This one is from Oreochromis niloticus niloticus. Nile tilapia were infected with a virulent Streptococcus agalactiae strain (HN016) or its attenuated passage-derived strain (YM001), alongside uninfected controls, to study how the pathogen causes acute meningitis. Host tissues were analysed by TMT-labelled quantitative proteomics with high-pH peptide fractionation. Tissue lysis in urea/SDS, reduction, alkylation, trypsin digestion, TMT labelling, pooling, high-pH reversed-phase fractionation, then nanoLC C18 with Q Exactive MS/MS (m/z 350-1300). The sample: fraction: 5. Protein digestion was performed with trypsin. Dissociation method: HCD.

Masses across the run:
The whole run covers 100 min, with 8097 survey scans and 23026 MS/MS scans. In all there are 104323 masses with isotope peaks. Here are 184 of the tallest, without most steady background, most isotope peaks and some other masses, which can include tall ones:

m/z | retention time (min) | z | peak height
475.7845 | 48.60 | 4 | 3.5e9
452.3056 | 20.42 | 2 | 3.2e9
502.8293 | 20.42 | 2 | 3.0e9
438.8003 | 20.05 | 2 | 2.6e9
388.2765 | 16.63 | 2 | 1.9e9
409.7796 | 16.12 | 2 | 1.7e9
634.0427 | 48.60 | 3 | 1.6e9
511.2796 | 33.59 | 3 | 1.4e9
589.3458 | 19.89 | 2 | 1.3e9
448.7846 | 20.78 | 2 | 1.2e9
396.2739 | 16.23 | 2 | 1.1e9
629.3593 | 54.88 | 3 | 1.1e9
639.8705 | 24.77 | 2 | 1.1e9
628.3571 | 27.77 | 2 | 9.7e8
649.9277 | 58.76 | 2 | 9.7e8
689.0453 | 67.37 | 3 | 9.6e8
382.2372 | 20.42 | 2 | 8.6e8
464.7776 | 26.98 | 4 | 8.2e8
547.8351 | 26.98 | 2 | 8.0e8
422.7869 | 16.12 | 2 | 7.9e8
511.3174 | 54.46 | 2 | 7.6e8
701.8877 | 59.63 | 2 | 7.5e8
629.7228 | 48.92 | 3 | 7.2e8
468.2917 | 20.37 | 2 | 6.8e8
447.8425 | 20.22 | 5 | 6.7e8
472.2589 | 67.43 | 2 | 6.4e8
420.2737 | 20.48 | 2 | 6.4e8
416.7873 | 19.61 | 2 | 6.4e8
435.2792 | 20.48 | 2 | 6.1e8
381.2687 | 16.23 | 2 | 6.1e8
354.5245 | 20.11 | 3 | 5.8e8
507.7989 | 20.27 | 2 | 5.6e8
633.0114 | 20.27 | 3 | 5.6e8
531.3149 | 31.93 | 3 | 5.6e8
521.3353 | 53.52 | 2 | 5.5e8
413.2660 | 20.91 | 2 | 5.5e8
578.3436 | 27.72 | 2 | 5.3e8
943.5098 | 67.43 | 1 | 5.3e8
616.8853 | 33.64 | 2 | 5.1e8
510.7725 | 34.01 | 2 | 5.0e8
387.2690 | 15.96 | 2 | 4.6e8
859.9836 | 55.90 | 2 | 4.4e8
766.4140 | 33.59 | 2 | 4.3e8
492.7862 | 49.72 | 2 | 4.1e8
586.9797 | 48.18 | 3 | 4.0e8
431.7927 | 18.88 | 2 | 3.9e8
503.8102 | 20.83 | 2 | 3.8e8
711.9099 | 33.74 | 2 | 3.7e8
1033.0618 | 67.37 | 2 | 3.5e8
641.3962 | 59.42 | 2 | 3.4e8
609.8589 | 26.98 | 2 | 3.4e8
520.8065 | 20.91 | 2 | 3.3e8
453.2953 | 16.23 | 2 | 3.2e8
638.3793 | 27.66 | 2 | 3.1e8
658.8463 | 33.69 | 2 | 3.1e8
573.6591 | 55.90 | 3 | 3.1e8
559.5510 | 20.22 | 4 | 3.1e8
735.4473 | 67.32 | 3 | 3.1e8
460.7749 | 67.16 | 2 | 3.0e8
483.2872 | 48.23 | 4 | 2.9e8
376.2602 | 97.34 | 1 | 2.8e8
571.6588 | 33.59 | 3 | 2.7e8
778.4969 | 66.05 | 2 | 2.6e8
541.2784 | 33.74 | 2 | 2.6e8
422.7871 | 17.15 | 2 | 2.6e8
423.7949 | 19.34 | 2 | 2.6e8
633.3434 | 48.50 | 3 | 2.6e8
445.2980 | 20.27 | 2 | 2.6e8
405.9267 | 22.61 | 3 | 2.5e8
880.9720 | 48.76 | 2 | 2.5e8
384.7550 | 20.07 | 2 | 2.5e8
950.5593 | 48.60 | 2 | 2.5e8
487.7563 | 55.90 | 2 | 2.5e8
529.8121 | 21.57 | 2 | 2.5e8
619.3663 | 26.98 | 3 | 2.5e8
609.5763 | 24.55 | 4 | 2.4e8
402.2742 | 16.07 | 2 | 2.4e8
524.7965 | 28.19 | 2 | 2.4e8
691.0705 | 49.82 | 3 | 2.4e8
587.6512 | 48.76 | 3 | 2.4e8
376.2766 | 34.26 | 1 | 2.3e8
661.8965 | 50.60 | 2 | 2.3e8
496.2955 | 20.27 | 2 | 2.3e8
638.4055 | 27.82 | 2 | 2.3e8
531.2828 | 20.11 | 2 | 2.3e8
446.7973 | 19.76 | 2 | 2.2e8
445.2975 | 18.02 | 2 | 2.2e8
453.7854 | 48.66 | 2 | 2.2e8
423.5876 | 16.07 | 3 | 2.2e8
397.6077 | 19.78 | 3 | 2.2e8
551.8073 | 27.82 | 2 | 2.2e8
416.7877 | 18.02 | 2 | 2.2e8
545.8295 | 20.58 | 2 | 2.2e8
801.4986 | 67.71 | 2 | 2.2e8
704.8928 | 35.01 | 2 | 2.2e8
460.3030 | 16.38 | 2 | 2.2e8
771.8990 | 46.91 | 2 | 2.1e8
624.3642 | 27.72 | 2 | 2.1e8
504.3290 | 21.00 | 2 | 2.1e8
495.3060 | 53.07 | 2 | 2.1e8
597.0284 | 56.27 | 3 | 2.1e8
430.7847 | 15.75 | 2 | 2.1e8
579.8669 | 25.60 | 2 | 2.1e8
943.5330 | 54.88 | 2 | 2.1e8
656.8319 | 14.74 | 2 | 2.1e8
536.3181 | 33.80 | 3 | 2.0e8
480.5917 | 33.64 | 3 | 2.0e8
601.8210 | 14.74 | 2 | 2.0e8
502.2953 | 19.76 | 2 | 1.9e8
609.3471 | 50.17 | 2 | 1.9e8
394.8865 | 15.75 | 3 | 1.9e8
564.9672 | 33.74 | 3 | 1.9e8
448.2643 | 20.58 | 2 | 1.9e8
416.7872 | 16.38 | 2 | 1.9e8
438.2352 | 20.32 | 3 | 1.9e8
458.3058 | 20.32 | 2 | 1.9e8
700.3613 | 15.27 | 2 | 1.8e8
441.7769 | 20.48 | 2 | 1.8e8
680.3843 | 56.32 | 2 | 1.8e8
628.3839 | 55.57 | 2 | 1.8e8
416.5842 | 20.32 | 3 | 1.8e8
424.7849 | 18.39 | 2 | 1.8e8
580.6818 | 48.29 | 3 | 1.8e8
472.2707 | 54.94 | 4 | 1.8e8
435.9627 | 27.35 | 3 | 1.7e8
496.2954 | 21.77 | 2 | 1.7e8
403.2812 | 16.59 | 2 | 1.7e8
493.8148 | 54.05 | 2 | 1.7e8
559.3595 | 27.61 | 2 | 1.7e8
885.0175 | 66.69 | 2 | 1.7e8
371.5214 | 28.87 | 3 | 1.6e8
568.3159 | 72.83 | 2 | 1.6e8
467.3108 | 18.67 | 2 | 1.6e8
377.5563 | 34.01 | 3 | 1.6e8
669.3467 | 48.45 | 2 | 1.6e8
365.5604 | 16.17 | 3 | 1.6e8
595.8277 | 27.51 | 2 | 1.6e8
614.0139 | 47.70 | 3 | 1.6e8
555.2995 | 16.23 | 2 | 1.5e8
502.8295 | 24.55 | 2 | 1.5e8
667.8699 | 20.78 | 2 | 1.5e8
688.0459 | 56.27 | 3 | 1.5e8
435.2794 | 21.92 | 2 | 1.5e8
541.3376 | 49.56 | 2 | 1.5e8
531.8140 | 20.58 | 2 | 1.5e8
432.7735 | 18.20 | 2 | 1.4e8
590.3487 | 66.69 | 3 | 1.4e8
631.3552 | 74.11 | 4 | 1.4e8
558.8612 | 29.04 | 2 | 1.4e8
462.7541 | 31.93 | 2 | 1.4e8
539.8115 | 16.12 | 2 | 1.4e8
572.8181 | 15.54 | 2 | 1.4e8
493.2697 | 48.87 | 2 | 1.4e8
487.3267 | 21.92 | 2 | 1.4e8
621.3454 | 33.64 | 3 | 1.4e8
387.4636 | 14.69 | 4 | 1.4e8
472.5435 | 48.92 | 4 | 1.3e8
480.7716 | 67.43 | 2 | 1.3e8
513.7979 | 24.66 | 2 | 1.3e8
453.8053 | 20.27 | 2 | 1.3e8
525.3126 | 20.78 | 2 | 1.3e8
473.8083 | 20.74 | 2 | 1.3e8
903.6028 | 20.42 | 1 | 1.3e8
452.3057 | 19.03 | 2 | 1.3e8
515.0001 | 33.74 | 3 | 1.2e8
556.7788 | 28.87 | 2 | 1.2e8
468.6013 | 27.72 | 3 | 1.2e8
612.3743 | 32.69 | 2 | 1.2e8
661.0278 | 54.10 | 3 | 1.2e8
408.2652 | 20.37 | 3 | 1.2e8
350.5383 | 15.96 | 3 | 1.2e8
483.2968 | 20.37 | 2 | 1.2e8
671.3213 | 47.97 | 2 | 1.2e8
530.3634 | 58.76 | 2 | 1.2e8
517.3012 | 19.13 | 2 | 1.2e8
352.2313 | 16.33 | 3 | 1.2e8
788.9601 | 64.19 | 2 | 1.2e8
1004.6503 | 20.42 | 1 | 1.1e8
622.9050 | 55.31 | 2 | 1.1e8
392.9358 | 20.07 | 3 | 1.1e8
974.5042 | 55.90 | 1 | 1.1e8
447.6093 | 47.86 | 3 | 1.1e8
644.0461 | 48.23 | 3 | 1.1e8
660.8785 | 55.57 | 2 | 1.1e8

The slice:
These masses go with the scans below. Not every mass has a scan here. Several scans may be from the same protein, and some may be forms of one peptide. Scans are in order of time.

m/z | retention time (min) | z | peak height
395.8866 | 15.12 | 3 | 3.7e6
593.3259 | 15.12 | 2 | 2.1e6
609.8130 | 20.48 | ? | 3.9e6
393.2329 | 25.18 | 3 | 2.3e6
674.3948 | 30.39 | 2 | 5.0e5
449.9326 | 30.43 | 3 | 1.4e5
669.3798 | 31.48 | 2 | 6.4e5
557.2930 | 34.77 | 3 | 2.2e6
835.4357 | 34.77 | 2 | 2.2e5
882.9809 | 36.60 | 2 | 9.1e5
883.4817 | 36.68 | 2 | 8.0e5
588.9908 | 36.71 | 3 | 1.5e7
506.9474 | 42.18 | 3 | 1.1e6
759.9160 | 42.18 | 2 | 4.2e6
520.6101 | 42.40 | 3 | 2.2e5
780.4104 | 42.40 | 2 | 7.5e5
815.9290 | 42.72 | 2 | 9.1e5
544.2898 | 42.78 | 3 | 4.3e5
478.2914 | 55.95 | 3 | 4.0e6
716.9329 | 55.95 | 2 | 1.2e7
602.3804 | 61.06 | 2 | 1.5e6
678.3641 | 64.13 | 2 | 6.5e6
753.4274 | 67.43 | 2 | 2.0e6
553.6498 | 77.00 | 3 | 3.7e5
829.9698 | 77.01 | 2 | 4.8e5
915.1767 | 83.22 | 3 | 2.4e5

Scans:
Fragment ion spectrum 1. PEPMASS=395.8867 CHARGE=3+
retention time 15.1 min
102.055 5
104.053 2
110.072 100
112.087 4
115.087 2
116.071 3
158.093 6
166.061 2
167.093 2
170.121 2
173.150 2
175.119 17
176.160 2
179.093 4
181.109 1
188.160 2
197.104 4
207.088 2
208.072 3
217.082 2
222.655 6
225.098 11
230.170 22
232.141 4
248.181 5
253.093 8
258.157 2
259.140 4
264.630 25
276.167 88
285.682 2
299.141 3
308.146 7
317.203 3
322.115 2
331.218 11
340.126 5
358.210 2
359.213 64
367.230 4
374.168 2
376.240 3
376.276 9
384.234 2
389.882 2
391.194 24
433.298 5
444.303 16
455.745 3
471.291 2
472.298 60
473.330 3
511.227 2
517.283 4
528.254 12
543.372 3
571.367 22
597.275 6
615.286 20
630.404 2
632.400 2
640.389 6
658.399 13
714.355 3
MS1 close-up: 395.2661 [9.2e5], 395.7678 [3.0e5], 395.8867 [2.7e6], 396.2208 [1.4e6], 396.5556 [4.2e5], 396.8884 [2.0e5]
Shortlist: {"[TMT6plex]-EIVSHDTR": 0.99}
From: NADH-cytochrome b5 reductase (SYT10, A0A669EFW9)
Explained peaks:
ion	m/z
imm(E)	102.055
imm(H)	110.072
imm(R-NH3)	112.087
y1-NH3	158.093
y1	175.119
int SH-CO	197.104
int SH-H2O	207.088
int DT	217.082
int SH	225.098
intact tag	230.170
int HD	253.093
y2-H2O	258.157
y2-NH3	259.140
y4(2+)	264.630
y2	276.167
y5-H2O(2+)	299.141
y5(2+)	308.146
int SHD-H2O	322.115
a1	331.218
int SHD	340.126
b1	359.213
y3-NH3	374.168
p-H2O(3+)	389.882
y3	391.194
a2	444.303
b6(2+)	455.745
b2	472.298
y4-NH3	511.227
y4	528.254
a3	543.372
b3	571.367
y5-H2O	597.275
y5	615.286
a4	630.404
b4-H2O	640.389
b4	658.399
y6	714.355

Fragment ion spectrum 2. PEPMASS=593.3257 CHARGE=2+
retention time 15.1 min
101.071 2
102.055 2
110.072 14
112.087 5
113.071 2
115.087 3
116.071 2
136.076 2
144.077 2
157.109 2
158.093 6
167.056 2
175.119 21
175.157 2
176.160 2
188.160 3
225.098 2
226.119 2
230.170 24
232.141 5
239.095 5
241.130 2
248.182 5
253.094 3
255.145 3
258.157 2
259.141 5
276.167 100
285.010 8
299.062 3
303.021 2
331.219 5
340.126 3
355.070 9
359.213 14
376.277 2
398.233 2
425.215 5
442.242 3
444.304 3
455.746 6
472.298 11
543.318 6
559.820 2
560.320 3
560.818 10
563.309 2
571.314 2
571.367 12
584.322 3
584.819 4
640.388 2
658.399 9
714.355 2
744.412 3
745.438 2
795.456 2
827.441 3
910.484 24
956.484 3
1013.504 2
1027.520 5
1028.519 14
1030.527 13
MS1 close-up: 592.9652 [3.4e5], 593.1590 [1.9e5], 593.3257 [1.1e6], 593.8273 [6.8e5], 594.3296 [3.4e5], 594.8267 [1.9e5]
Same neutral mass as scan 1, in a different charge state and at about the same time. Recurring here: scan 1's b1, b2, b3, b4, b6(2+), y1, y2 and y6.
Shortlist: {"[TMT6plex]-EIVSHDTR": 0.99}
From: NADH-cytochrome b5 reductase (SYT10, A0A669EFW9)
Explained peaks:
ion	m/z
imm(E)	102.055
imm(H)	110.072
imm(R-NH3)	112.087
y1-H2O	157.109
y1-NH3	158.093
y1	175.119
int SH	225.098
intact tag	230.170
int HD	253.094
y2-H2O	258.157
y2-NH3	259.141
y2	276.167
a1	331.219
int SHD	340.126
b1	359.213
b5(2+)	398.233
a2	444.304
b6(2+)	455.746
b2	472.298
b3	571.367
p-H2O(2+)	584.322
p-NH3(2+)	584.819
b4-H2O	640.388
b4	658.399
y6	714.355
b5	795.456
y7	827.441
b6	910.484

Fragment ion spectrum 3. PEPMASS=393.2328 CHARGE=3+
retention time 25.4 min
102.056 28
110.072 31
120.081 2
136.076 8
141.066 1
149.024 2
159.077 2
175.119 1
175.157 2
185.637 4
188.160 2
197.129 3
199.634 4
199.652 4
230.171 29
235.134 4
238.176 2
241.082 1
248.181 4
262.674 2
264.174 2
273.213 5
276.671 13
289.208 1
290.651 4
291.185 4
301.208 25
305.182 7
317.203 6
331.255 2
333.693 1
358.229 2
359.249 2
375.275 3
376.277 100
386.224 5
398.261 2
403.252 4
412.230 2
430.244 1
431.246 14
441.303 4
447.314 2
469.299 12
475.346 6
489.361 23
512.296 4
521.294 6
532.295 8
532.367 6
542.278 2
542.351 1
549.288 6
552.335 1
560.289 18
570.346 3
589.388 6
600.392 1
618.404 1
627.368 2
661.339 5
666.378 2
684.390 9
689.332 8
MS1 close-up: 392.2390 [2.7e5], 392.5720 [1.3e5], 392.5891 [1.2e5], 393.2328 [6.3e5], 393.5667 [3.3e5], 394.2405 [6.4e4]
Shortlist: {"[TMT6plex]-GGTDELK[TMT6plex]": 0.40}
From: ArfGAP with GTPase domain, ankyrin repeat and PH domain 2 (AGAP2, I3KIA3), if the peptide is right
Explained peaks:
ion	m/z
imm(E)	102.056
intact tag	230.171
y1-NH3	359.249
y1	376.277
y2	489.361
a4	532.295
b4-H2O	542.278
b4	560.289
y3-H2O	600.392
y3	618.404
a5	661.339
b5	689.332

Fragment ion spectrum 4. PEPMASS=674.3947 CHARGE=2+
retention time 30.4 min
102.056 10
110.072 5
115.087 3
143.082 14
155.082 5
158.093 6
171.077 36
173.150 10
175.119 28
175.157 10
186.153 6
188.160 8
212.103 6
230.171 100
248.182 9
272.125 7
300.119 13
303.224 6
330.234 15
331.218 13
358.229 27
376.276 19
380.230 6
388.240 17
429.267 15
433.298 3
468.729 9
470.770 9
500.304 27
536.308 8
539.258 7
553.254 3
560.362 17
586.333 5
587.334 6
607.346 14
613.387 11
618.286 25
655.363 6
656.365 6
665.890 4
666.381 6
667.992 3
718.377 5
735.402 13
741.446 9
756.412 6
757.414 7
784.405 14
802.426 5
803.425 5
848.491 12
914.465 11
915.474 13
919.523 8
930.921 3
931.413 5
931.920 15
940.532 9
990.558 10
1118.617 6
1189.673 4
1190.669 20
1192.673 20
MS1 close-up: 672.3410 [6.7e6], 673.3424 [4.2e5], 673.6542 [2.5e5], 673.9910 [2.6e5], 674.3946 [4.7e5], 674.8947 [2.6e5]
Shortlist: {"[TMT6plex]-QAALQAC[Carbamidomethyl]K[TMT6plex]": 0.99}
From: ArfGAP with GTPase domain, ankyrin repeat and PH domain 2 (AGAP2, I3KIA3)
Explained peaks:
ion	m/z
intact tag	230.171
a1	330.234
b1	358.229
y1	376.276
b2	429.267
b3	500.304
y2	536.308
y3	607.346
b4	613.387
y4-NH3	718.377
y4	735.402
b5	741.446
y5	848.491
y6	919.523
y7	990.558

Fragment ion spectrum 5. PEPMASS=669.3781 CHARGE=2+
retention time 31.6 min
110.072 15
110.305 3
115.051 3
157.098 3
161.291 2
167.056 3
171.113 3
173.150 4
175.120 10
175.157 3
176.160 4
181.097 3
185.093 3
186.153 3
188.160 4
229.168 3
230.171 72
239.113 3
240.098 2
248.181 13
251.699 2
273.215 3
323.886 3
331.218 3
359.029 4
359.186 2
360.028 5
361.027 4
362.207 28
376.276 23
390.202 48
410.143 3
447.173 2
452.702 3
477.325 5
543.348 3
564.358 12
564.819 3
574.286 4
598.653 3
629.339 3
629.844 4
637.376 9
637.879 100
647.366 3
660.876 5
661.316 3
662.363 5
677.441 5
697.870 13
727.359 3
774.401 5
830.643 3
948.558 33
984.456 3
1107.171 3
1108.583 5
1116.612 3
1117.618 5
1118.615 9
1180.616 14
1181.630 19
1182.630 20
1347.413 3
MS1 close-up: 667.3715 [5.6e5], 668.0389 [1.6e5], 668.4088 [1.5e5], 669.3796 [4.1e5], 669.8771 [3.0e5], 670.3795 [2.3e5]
Shortlist: {"[TMT6plex]-C[Carbamidomethyl]PSSLSTK[TMT6plex]": 0.85}
From: ArfGAP with GTPase domain, ankyrin repeat and PH domain 2 (AGAP2, I3KIA3)
Explained peaks:
ion	m/z
intact tag	230.171
a1	362.207
y1	376.276
b1	390.202
y2	477.325
y3	564.358
b3	574.286
b4	661.316
y4	677.441
b5	774.401
y7	948.558

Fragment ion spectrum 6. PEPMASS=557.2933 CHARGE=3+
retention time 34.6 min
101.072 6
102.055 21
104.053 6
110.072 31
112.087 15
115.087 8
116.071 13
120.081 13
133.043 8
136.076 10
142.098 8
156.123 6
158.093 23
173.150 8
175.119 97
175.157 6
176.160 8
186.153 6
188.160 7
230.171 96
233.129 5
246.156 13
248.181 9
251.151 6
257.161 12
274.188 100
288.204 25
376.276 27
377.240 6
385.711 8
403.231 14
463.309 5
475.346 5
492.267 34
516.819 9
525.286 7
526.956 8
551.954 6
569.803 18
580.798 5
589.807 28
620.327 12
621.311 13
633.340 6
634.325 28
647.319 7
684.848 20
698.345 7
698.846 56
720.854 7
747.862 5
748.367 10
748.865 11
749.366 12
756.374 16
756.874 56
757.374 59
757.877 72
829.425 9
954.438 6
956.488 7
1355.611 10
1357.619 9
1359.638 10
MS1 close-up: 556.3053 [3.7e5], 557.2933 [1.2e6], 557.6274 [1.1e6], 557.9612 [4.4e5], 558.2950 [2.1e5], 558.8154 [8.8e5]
Shortlist: {"[TMT6plex]-FDEC[Carbamidomethyl]K[TMT6plex]EEVR": 0.99}
From: Ran-specific GTPase-activating protein (ranbp1, A0A669E365)
Explained peaks:
ion	m/z
imm(E)	102.055
imm(R-NH3)	112.087
imm(F)	120.081
imm(C(cam))	133.043
y1-NH3	158.093
y1	175.119
intact tag	230.171
y2-NH3	257.161
y2	274.188
b1	377.240
y3	403.231
b2	492.267
y6(2+)	525.286
b5(2+)	569.803
y7-H2O(2+)	580.798
y7(2+)	589.807
b3	621.311
b6(2+)	634.325
y8(2+)	647.319
b7(2+)	698.846

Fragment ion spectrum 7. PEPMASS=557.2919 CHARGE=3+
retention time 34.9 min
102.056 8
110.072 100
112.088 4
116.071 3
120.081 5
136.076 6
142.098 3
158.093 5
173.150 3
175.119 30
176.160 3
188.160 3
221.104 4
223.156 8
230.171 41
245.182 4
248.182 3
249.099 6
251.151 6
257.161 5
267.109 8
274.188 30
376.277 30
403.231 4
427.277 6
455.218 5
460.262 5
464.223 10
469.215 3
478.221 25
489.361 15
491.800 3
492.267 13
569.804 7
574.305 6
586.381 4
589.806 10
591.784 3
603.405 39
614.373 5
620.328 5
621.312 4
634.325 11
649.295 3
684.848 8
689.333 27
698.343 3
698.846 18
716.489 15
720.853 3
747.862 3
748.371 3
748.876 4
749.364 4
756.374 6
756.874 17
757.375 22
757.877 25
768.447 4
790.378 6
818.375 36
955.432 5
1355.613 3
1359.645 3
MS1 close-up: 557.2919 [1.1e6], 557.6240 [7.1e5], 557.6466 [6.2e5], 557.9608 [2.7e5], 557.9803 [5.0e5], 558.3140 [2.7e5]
The same precursor as scan 6 and at about the same time. Recurring here: scan 6's b3, b5(2+), b6(2+), b7(2+), y1, y2, y3 and y7(2+).
Shortlist: {"[TMT6plex]-FDEC[Carbamidomethyl]K[TMT6plex]EEVR": 0.99}
From: Ran-specific GTPase-activating protein (ranbp1, A0A669E365)
Explained peaks:
ion	m/z
imm(E)	102.056
imm(R-NH3)	112.088
imm(F)	120.081
y1-NH3	158.093
y1	175.119
intact tag	230.171
y2-NH3	257.161
y2	274.188
y3	403.231
b2	492.267
b5(2+)	569.804
y7(2+)	589.806
b3	621.312
b6(2+)	634.325
b7(2+)	698.846

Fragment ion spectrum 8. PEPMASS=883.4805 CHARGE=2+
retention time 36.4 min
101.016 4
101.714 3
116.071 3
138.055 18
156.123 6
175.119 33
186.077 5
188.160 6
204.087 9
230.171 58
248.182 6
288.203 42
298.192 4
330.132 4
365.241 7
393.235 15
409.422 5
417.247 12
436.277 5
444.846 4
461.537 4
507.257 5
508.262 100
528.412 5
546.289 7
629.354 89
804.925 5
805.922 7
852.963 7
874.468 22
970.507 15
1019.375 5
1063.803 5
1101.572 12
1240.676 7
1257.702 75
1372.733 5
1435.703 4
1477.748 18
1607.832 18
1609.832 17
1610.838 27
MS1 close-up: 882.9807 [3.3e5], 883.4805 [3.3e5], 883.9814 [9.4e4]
Shortlist: {"[TMT6plex]-YDPQK[TMT6plex]EEELR picked at isotope +1": 0.99}
From: Calponin (cnn2, I3JWE5)
Explained peaks:
ion	m/z
y1	175.119
intact tag	230.171
y2	288.203
a1	365.241
b1	393.235
y3	417.247
b2	508.262
y4	546.289
y8(2+)	629.354
p-NH3(2+)	874.468
int PQK[TMT6plex]EEE	970.507
y8-NH3	1240.676
y8	1257.702
y9	1372.733
b8	1477.748

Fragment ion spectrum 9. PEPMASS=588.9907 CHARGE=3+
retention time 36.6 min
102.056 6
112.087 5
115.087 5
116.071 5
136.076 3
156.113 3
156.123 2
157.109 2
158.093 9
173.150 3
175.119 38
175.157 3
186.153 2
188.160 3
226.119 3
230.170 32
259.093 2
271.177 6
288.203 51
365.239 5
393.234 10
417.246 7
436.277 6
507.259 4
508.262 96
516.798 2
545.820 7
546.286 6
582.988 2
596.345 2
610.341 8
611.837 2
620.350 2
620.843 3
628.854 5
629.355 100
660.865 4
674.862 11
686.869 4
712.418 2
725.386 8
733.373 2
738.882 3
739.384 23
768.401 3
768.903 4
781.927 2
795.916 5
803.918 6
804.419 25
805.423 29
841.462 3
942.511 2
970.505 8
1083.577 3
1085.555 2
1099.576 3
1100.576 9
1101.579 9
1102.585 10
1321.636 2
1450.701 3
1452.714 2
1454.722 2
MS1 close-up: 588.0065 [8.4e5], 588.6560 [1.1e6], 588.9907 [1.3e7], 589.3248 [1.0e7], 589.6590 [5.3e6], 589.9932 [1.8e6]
Shortlist: {"[TMT6plex]-YDPQK[TMT6plex]EEELR": 0.99}
From: Calponin (cnn2, I3JWE5)
Explained peaks:
ion	m/z
imm(E)	102.056
imm(R-NH3)	112.087
imm(Y)	136.076
y1-H2O	157.109
y1-NH3	158.093
y1	175.119
int PQ	226.119
intact tag	230.170
int EE	259.093
y2-NH3	271.177
y2	288.203
a1	365.239
b1	393.234
y3	417.246
b2	508.262
y6(2+)	516.798
b5(2+)	545.820
y4	546.286
p-H2O(3+)	582.988
b6(2+)	610.341
y8-H2O(2+)	620.350
y8-NH3(2+)	620.843
y8(2+)	629.355
b7(2+)	674.862
y9(2+)	686.869
int PQK[TMT6plex]E	712.418
b4	733.373
b8(2+)	739.384
int PQK[TMT6plex]EE	841.462
int PQK[TMT6plex]EEE	970.505

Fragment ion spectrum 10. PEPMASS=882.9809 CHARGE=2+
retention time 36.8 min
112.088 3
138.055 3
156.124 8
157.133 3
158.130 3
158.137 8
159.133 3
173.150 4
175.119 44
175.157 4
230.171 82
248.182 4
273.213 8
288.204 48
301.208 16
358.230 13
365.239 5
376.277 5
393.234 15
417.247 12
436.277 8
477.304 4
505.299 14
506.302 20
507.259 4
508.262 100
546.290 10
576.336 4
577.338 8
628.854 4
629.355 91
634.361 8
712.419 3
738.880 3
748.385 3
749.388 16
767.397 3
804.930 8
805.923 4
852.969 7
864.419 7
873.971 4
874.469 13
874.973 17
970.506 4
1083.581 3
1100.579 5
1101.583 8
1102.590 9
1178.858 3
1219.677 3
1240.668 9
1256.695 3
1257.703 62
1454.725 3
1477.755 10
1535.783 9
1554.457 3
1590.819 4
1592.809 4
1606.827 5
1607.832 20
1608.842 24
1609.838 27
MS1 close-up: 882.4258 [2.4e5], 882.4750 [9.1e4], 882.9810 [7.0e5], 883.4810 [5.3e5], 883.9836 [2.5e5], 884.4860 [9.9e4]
Same neutral mass as scan 9, in a different charge state and at about the same time. The peaks in common include scan 9's b1, b2, y1, y2, y3, y4 and y8(2+).
Shortlist: {"[TMT6plex]-YDPQK[TMT6plex]EEELR": 0.99}
From: Calponin (cnn2, I3JWE5)
Explained peaks:
ion	m/z
imm(R-NH3)	112.088
y1	175.119
intact tag	230.171
y2	288.204
a1	365.239
b1	393.234
y3	417.247
b2	508.262
y4	546.290
y8(2+)	629.355
int PQK[TMT6plex]E	712.419
p-H2O(2+)	873.971
p-NH3(2+)	874.469
p-NH3(2+)+i	874.973
int PQK[TMT6plex]EEE	970.506
b6	1219.677
y8-NH3	1240.668
y8	1257.703
b8	1477.755

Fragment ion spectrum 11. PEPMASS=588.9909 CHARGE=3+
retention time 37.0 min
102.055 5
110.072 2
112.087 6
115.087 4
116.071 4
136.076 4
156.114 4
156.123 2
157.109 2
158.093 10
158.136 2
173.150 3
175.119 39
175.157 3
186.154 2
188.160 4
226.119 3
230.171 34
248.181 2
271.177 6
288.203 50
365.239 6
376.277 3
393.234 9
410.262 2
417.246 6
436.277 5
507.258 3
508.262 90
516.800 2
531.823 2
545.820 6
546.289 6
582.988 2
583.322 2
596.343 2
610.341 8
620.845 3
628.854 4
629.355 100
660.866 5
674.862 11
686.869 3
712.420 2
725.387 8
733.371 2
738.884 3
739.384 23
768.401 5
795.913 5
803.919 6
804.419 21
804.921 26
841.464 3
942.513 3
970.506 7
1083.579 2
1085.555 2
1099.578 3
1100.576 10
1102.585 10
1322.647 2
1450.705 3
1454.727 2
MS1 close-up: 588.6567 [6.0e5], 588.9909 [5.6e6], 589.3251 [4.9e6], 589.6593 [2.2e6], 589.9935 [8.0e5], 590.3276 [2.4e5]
Same precursor as scan 9 and at about the same time. Recurring here: that scan's b8(2+), y1, y2, y3, y4, y6(2+), y8(2+) and y9(2+).
Shortlist: {"[TMT6plex]-YDPQK[TMT6plex]EEELR": 0.99}
From: Calponin (cnn2, I3JWE5)
Explained peaks:
ion	m/z
imm(E)	102.055
imm(R-NH3)	112.087
imm(Y)	136.076
y1-H2O	157.109
y1-NH3	158.093
y1	175.119
int PQ	226.119
intact tag	230.171
y2-NH3	271.177
y2	288.203
a1	365.239
b1	393.234
y3	417.246
b2	508.262
y6(2+)	516.800
b5(2+)	545.820
y4	546.289
p-H2O(3+)	582.988
p-H2O(3+)+i	583.322
b6(2+)	610.341
y8-NH3(2+)	620.845
y8(2+)	629.355
b7(2+)	674.862
y9(2+)	686.869
int PQK[TMT6plex]E	712.420
b4	733.371
b8(2+)	739.384
int PQK[TMT6plex]EE	841.464
int PQK[TMT6plex]EEE	970.506

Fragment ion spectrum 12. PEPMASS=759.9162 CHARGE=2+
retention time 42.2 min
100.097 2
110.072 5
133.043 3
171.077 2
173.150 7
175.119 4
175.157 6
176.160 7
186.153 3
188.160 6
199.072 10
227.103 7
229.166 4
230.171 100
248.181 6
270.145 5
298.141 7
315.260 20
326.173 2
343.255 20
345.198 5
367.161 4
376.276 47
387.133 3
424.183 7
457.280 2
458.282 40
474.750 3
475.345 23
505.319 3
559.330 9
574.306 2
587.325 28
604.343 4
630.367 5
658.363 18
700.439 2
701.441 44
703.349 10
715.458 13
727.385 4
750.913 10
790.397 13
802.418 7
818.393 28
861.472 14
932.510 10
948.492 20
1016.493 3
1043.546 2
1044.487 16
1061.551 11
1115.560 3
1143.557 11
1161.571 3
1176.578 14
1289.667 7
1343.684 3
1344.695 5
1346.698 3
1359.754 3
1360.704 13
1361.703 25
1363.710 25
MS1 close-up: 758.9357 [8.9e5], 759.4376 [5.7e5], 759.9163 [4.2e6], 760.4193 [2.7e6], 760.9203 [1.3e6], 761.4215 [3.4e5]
Shortlist: {"[TMT6plex]-IDEAC[Carbamidomethyl]PEVK[TMT6plex]": 0.99}
From: Uncharacterized protein (LOC100689986, I3KDZ3)
Explained peaks:
ion	m/z
imm(C(cam))	133.043
int PE	227.103
intact tag	230.171
a1	315.260
int PEV	326.173
b1	343.255
y1	376.276
int C[Carbamidomethyl]PE	387.133
b2	458.282
y2	475.345
a3	559.330
b3	587.325
a4	630.367
b4	658.363
y4	701.441
p-H2O(2+)	750.913
a5	790.397
b5	818.393
y5	861.472
y6	932.510
a7	1016.493
y7-H2O	1043.546
b7	1044.487
y7	1061.551
a8	1115.560
b8	1143.557
y8	1176.578

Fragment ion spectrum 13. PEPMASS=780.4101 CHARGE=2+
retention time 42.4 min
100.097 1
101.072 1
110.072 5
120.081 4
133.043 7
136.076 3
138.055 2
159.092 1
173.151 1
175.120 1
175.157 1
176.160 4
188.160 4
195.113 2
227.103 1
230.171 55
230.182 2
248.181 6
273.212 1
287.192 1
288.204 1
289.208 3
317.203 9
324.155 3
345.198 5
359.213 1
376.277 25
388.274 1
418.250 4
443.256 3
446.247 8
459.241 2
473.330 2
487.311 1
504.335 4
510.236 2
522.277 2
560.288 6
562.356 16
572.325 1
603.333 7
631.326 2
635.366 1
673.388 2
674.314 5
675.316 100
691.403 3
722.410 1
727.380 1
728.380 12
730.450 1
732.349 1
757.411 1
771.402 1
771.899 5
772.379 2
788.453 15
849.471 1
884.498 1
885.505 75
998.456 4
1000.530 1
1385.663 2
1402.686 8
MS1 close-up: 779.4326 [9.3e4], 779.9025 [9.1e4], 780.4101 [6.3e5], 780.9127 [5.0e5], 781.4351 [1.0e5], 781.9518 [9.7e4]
Shortlist: {"[TMT6plex]-SENDPPEWK[TMT6plex]": 0.99}
From: Ran-specific GTPase-activating protein (ranbp1, A0A669E365)
Explained peaks:
ion	m/z
imm(W)	159.092
int PP	195.113
int PE	227.103
intact tag	230.171
a1	289.208
b1	317.203
int PPE	324.155
y1	376.277
a2	418.250
y5(2+)	443.256
b2	446.247
int PPEW	510.236
b3	560.288
y2	562.356
y3-H2O	673.388
b4	675.316
y3	691.403
p-H2O(2+)	771.402
p-NH3(2+)	771.899
y4	788.453
y5	885.505
b7	998.456
y6	1000.530

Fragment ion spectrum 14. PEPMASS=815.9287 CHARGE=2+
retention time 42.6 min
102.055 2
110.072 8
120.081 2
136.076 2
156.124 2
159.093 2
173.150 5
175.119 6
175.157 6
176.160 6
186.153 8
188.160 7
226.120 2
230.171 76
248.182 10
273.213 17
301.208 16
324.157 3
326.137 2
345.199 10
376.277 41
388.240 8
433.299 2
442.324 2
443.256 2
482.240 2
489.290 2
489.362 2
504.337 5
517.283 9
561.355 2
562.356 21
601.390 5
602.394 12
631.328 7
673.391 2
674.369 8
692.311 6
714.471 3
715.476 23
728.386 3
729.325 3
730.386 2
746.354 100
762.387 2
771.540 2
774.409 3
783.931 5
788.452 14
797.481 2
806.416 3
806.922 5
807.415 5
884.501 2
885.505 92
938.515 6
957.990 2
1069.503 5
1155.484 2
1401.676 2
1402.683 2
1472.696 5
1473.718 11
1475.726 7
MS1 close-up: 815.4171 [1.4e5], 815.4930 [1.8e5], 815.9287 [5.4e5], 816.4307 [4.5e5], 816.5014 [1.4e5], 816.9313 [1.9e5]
Compared with scan 13, the neutral mass is about 71.04 Da heavier. Shared peaks include scan 13's y1, y2, y4, y5 and y5(2+). Shifted by that mass: scan 13's b1 to 388.240 (b2 here), b2 to 517.283 (b3 here), b3 to 631.328 (b4 here), b4 to 746.354 (b5 here), b7 to 1069.503 (b8 here).
Shortlist: {"[TMT6plex]-ASENDPPEWK[TMT6plex]": 0.99}
From: Ran-specific GTPase-activating protein (ranbp1, A0A669E365)
Explained peaks:
ion	m/z
imm(E)	102.055
imm(W)	159.093
intact tag	230.171
a1	273.213
b1	301.208
int PPE	324.157
y1	376.277
b2	388.240
y5(2+)	443.256
a3	489.290
b3	517.283
y2	562.356
b4	631.328
y3-H2O	673.391
y3-NH3	674.369
b5-NH3	729.325
b5	746.354
y4	788.452
p-H2O(2+)	806.922
p-NH3(2+)	807.415
y5	885.505
b8	1069.503

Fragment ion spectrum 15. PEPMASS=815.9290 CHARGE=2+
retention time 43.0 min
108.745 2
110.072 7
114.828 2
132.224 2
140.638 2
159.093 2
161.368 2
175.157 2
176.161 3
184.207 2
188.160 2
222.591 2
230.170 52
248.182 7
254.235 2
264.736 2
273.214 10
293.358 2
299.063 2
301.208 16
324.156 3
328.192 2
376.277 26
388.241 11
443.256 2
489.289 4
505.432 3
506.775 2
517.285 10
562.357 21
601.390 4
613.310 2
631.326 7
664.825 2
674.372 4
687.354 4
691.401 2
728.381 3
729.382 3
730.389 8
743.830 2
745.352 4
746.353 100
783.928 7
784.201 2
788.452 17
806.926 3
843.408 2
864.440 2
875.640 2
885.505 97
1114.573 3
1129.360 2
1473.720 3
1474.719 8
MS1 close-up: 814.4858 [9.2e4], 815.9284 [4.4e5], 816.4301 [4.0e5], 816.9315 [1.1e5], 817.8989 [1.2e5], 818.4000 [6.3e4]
Same precursor as scan 14 and at about the same time. The peaks in common include that scan's b3, b4, b5, y1, y2, y4, y5 and y5(2+).
Shortlist: {"[TMT6plex]-ASENDPPEWK[TMT6plex]": 0.99}
From: Ran-specific GTPase-activating protein (ranbp1, A0A669E365)
Explained peaks:
ion	m/z
imm(W)	159.093
intact tag	230.170
a1	273.214
b1	301.208
int PPE	324.156
y1	376.277
b2	388.241
y5(2+)	443.256
a3	489.289
b3	517.285
y2	562.357
b4-H2O	613.310
b4	631.326
y3-NH3	674.372
y3	691.401
b5	746.353
y4	788.452
p-H2O(2+)	806.926
b6	843.408
y5	885.505
y7	1114.573

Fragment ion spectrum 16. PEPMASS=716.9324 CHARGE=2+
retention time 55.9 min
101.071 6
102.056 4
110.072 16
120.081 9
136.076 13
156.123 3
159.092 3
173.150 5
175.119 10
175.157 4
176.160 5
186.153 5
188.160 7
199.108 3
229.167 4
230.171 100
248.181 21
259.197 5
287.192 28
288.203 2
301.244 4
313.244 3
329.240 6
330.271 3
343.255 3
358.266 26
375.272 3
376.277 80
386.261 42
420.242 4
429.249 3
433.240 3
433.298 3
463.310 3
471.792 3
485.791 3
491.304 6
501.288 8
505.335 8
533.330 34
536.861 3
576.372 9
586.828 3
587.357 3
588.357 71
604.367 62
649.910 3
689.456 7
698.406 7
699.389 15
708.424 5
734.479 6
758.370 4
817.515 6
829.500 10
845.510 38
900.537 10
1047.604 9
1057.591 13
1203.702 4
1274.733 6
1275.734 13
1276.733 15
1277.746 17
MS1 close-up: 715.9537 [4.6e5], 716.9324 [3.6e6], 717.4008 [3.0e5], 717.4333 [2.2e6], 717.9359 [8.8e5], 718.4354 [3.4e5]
Shortlist: {"[TMT6plex]-GVFAIQPDK[TMT6plex]": 0.99}
From: NADH-cytochrome b5 reductase (SYT10, A0A669EFW9)
Explained peaks:
ion	m/z
imm(Q)	101.071
imm(F)	120.081
intact tag	230.171
a1	259.197
b1	287.192
a2	358.266
y1	376.277
b2	386.261
y2	491.304
a3	505.335
b3	533.330
a4	576.372
y3	588.357
b4	604.367
y4-H2O	698.406
y4-NH3	699.389
p-NH3(2+)	708.424
a6	817.515
y5	829.500
b6	845.510
y6	900.537
y7	1047.604
b8	1057.591

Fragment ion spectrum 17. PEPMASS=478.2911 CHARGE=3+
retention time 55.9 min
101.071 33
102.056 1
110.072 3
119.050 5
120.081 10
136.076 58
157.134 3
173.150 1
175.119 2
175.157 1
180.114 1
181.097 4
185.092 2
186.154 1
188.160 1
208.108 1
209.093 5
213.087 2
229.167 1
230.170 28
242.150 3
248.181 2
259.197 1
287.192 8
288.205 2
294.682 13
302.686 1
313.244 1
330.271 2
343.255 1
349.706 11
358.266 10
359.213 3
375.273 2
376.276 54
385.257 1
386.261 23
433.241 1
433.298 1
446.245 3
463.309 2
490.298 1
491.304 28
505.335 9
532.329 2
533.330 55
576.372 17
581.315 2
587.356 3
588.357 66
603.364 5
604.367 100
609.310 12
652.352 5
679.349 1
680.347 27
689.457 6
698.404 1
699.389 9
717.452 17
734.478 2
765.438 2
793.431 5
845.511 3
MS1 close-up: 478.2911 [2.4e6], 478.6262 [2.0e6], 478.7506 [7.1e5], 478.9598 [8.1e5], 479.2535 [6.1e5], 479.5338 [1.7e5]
The same neutral mass as scan 16, in a different charge state and at about the same time. The peaks in common include that scan's b1, b2, b3, b4, b6, y1, y2 and y3.
Shortlist: {"[TMT6plex]-GVFAIQPDK[TMT6plex]": 0.99}
From: NADH-cytochrome b5 reductase (SYT10, A0A669EFW9)
Explained peaks:
ion	m/z
imm(Q)	101.071
imm(F)	120.081
int PD-CO	185.092
int PD	213.087
intact tag	230.170
int IQ	242.150
a1	259.197
b1	287.192
y3(2+)	294.682
y4-H2O(2+)	349.706
a2	358.266
y1	376.276
b2	386.261
y2	491.304
a3	505.335
b3	533.330
a4	576.372
y3	588.357
b4	604.367
a5	689.457
y4-H2O	698.404
y4-NH3	699.389
b5	717.452
b6	845.511

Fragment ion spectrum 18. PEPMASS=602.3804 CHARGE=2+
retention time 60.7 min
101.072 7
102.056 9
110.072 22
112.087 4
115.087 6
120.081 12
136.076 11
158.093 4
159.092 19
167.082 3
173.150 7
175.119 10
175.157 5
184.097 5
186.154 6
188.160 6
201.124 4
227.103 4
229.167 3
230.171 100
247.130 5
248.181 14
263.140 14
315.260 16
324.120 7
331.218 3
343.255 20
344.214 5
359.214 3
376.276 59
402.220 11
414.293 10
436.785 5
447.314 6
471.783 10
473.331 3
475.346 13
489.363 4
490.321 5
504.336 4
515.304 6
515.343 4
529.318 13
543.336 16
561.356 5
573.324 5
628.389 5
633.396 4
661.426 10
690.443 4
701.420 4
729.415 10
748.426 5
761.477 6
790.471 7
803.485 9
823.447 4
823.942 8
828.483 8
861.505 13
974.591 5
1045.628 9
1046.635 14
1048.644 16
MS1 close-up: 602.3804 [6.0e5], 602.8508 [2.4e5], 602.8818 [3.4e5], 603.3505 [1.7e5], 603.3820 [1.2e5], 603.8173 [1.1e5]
Shortlist: {"[TMT6plex]-LASAQQK[TMT6plex]": 0.40}
From: Phospholipid phosphatase related 3a (PLPPR3, I3IWZ0), if the peptide is right
Explained peaks:
ion	m/z
imm(Q)	101.072
intact tag	230.171
a1	315.260
b1	343.255
y1	376.276
b2	414.293
a3	473.331
y2	504.336
y5	790.471
b6	828.483
y6	861.505

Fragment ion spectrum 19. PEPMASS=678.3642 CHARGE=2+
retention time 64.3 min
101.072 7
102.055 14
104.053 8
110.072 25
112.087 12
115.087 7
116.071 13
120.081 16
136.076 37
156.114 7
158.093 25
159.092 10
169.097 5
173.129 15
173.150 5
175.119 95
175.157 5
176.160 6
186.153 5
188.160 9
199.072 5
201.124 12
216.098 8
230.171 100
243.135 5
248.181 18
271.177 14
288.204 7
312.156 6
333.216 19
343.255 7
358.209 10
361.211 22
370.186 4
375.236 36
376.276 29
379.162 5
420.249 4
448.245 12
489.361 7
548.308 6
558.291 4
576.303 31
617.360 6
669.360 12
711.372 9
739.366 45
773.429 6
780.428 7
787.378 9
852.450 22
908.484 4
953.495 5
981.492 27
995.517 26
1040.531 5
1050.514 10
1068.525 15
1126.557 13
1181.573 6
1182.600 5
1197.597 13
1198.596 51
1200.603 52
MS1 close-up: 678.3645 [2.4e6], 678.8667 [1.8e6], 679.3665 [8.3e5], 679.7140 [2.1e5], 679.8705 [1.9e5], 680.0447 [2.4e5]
Shortlist: {"[TMT6plex]-MSQYLESLR": 0.99}
From: NADH-cytochrome b5 reductase (SYT10, A0A669EFW9)
Explained peaks:
ion	m/z
imm(Q)	101.072
imm(E)	102.055
imm(M)	104.053
imm(R-NH3)	112.087
imm(Y)	136.076
y1-NH3	158.093
int SL-CO	173.129
y1	175.119
int SL	201.124
int SQ	216.098
intact tag	230.171
int LE	243.135
y2-NH3	271.177
y2	288.204
a1	333.216
y3-NH3	358.209
b1	361.211
y3	375.236
int SQY	379.162
a2	420.249
b2	448.245
a3	548.308
b3-H2O	558.291
b3	576.303
y5	617.360
p-H2O(2+)	669.360
a4	711.372
b4	739.366
y6	780.428
b5	852.450
y7	908.484
a6	953.495
b6	981.492
y8	995.517
a7	1040.531
b7-H2O	1050.514
b7	1068.525

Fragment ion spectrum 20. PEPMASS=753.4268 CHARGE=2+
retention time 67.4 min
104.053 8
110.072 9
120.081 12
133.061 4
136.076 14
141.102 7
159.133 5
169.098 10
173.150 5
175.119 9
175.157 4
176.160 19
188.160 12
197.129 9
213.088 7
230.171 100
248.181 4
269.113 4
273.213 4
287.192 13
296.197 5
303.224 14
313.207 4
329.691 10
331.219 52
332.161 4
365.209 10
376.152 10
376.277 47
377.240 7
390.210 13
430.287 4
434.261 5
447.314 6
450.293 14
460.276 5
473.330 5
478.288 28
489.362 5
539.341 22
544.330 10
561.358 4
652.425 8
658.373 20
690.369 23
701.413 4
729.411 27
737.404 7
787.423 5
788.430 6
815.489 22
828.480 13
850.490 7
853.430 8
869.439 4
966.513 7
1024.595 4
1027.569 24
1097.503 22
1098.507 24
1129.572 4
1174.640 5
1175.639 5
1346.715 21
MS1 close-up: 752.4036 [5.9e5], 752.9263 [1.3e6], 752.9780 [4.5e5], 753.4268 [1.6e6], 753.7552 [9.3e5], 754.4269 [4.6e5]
Shortlist: {"[TMT6plex]-TFPDYLYK[TMT6plex] picked at isotope +1": 0.99}
From: Dihydropyrimidinase like 5a (DPYSL5, A0A669FAP0)
Explained peaks:
ion	m/z
imm(F)	120.081
imm(Y)	136.076
intact tag	230.171
a1	303.224
b1	331.219
int PDY	376.152
y1	376.277
a2	450.293
b2-H2O	460.276
b2	478.288
y2	539.341
y3	652.425
b4	690.369
y4	815.489
b5	853.430
b6	966.513
y6	1027.569
b7	1129.572
y7	1174.640
y7+i	1175.639

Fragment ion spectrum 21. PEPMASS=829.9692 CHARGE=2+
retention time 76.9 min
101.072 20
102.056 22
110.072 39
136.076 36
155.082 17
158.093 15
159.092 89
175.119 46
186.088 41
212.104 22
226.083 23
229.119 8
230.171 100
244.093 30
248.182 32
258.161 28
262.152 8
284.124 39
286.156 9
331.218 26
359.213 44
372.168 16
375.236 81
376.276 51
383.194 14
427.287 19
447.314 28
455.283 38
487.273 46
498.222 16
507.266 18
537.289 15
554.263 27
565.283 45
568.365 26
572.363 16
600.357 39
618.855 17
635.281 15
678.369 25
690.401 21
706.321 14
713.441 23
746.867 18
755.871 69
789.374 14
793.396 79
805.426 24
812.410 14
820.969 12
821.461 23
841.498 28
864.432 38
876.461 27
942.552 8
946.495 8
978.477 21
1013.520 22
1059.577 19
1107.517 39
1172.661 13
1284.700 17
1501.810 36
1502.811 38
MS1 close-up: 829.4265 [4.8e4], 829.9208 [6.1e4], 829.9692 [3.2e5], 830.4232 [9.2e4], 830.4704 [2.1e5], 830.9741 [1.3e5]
Shortlist: {"[TMT6plex]-EQILQTLNDLSR": 0.99}
From: Exocyst complex component Sec8 (EXOC4, A0A669F3T3)
Explained peaks:
ion	m/z
imm(Q)	101.072
imm(E)	102.056
y1-NH3	158.093
y1	175.119
intact tag	230.171
y2	262.152
a1	331.218
b1	359.213
y3	375.236
b2	487.273
a3	572.363
b3	600.357
b4	713.441
p-H2O(2+)	820.969
p-NH3(2+)	821.461
b5	841.498
b6	942.552
y8	946.495
y9	1059.577
y10	1172.661
b9	1284.700

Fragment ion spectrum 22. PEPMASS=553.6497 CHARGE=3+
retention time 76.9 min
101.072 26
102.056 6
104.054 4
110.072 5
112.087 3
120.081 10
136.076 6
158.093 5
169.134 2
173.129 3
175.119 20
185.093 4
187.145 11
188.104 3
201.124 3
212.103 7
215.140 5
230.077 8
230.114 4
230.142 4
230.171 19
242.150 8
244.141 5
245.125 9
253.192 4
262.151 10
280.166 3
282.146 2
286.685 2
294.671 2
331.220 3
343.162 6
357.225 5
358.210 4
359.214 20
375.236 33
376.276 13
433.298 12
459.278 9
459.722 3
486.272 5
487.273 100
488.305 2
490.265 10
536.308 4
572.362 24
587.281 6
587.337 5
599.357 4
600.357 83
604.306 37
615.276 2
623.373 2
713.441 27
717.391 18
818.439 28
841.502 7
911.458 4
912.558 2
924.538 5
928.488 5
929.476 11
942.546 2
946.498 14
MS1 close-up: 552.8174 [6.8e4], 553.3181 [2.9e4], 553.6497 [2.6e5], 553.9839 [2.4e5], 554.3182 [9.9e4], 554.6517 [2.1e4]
Same neutral mass as scan 21, at another charge and at about the same time. Recurring here: that scan's b3, b4, b5, b6, y1, y2, y3 and y8.
Shortlist: {"[TMT6plex]-EQILQTLNDLSR": 0.99}
From: Exocyst complex component Sec8 (EXOC4, A0A669F3T3)
Explained peaks:
ion	m/z
imm(Q)	101.072
imm(E)	102.056
imm(R-NH3)	112.087
y1-NH3	158.093
int LS-CO	173.129
y1	175.119
int TL-CO	187.145
int LS	201.124
int QT-H2O	212.103
int TL	215.140
int ND	230.077
int QT	230.114
intact tag	230.171
int QI	242.150
y2-H2O	244.141
y2-NH3	245.125
y2	262.151
a1	331.220
int LND	343.162
y3-H2O	357.225
y3-NH3	358.210
b1	359.214
y3	375.236
a2	459.278
b2	487.273
y4	490.265
a3	572.362
y5-NH3	587.281
b3	600.357
y5	604.306
b4	713.441
y6	717.391
y7	818.439
b5	841.502
b6-H2O	924.538
y8-H2O	928.488
y8-NH3	929.476
b6	942.546
y8	946.498

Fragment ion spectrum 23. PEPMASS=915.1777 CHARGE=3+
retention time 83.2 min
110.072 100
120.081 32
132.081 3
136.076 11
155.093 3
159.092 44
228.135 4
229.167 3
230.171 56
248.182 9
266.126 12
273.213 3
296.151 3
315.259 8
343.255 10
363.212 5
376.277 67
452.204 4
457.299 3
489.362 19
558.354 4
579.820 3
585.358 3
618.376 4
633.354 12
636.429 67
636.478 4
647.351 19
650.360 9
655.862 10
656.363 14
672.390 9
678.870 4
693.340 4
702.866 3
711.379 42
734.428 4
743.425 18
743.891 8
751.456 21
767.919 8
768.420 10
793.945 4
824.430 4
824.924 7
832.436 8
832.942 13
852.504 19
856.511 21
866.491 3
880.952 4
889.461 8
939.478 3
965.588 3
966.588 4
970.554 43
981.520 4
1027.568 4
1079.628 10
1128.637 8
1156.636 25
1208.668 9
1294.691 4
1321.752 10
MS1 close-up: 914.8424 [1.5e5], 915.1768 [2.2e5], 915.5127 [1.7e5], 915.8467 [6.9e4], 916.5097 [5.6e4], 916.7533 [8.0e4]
Shortlist: {"[TMT6plex]-INQSALNWHQLENLTN[Deamidated]FIK[TMT6plex] picked at isotope +1": 0.90}
From: Calponin (cnn2, I3JWE5)
Explained peaks:
ion	m/z
imm(H)	110.072
imm(F)	120.081
imm(W)	159.092
int LN	228.135
intact tag	230.171
int HQ	266.126
a1	315.259
b1	343.255
y1	376.277
int WHQ	452.204
b2	457.299
y2	489.362
b3	585.358
y3	636.429
b9(2+)	647.351
b4	672.390
b10-NH3(2+)	702.866
b10(2+)	711.379
y4-NH3	734.428
b5	743.425
y4	751.456
b11(2+)	767.919
b11(2+)+i	768.420
y11(2+)	793.945
b12(2+)	832.436
b12(2+)+i	832.942
y5	852.504
b6	856.511
b13-NH3(2+)	880.952
b13(2+)	889.461
y6	965.588
y6+i	966.588
b7	970.554
y7	1079.628
a8	1128.637
b8	1156.636
y8	1208.668
y9	1321.752

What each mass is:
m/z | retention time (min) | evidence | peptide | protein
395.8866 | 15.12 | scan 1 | [TMT6plex]-EIVSHDTR | SYT10
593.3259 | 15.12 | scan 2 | [TMT6plex]-EIVSHDTR | SYT10
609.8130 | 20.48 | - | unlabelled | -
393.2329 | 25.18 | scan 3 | [TMT6plex]-GGTDELK[TMT6plex] (only a guess) | AGAP2, if the peptide is right
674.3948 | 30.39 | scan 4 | [TMT6plex]-QAALQAC[Carbamidomethyl]K[TMT6plex] | AGAP2
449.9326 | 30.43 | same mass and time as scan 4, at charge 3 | [TMT6plex]-QAALQAC[Carbamidomethyl]K[TMT6plex] | AGAP2
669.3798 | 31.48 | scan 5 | [TMT6plex]-C[Carbamidomethyl]PSSLSTK[TMT6plex] | AGAP2
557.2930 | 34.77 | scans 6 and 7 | [TMT6plex]-FDEC[Carbamidomethyl]K[TMT6plex]EEVR | ranbp1
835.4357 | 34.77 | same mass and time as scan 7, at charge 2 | [TMT6plex]-FDEC[Carbamidomethyl]K[TMT6plex]EEVR | ranbp1
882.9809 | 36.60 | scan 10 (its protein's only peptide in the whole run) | [TMT6plex]-YDPQK[TMT6plex]EEELR | cnn2 (rests on one peptide)
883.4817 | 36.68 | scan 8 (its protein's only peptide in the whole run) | [TMT6plex]-YDPQK[TMT6plex]EEELR picked at isotope +1 | cnn2 (rests on one peptide)
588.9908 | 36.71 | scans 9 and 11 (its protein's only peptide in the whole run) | [TMT6plex]-YDPQK[TMT6plex]EEELR | cnn2 (rests on one peptide)
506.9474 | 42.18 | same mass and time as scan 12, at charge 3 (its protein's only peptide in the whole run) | [TMT6plex]-IDEAC[Carbamidomethyl]PEVK[TMT6plex] | Uncharacterized protein (I3KDZ3) (rests on one peptide)
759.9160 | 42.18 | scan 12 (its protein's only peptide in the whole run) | [TMT6plex]-IDEAC[Carbamidomethyl]PEVK[TMT6plex] | Uncharacterized protein (I3KDZ3) (rests on one peptide)
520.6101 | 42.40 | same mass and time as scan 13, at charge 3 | [TMT6plex]-SENDPPEWK[TMT6plex] | ranbp1
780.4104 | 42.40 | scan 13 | [TMT6plex]-SENDPPEWK[TMT6plex] | ranbp1
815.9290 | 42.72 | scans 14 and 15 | [TMT6plex]-ASENDPPEWK[TMT6plex] | ranbp1
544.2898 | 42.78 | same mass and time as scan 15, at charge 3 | [TMT6plex]-ASENDPPEWK[TMT6plex] | ranbp1
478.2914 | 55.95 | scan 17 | [TMT6plex]-GVFAIQPDK[TMT6plex] | SYT10
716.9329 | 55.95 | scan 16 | [TMT6plex]-GVFAIQPDK[TMT6plex] | SYT10
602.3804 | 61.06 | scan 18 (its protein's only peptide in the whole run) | [TMT6plex]-LASAQQK[TMT6plex] (only a guess) | PLPPR3, if the peptide is right (rests on one peptide)
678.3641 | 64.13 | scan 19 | [TMT6plex]-MSQYLESLR | SYT10
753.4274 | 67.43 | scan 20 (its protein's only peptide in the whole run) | [TMT6plex]-TFPDYLYK[TMT6plex] picked at isotope +1 | DPYSL5 (rests on one peptide)
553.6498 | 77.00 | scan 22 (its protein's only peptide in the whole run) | [TMT6plex]-EQILQTLNDLSR | EXOC4 (rests on one peptide)
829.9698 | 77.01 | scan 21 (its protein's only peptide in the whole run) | [TMT6plex]-EQILQTLNDLSR | EXOC4 (rests on one peptide)
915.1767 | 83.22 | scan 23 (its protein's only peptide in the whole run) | [TMT6plex]-INQSALNWHQLENLTN[Deamidated]FIK[TMT6plex] picked at isotope +1 | cnn2 (rests on one peptide)

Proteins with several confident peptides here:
- Scans 1, 2, 16, 17 and 19: 3 peptides of NADH-cytochrome b5 reductase (SYT10, A0A669EFW9). These scans cover residues 56-63, 132-140 and 160-168 of its 306 residues.
- Scans 4 and 5: 2 peptides of ArfGAP with GTPase domain, ankyrin repeat and PH domain 2 (AGAP2, I3KIA3). These scans cover residues 576-583 and 808-815 of its 1199 residues. Scan 3 may belong here too.
- Scans 6, 7, 13, 14 and 15: 3 peptides of Ran-specific GTPase-activating protein (ranbp1, A0A669E365). These scans cover residues 72-81 and 168-176 of its 230 residues.
- Scans 8, 9, 10, 11 and 23: 2 peptides of Calponin (cnn2, I3JWE5). These scans cover residues 24-33 and 73-91 of its 317 residues.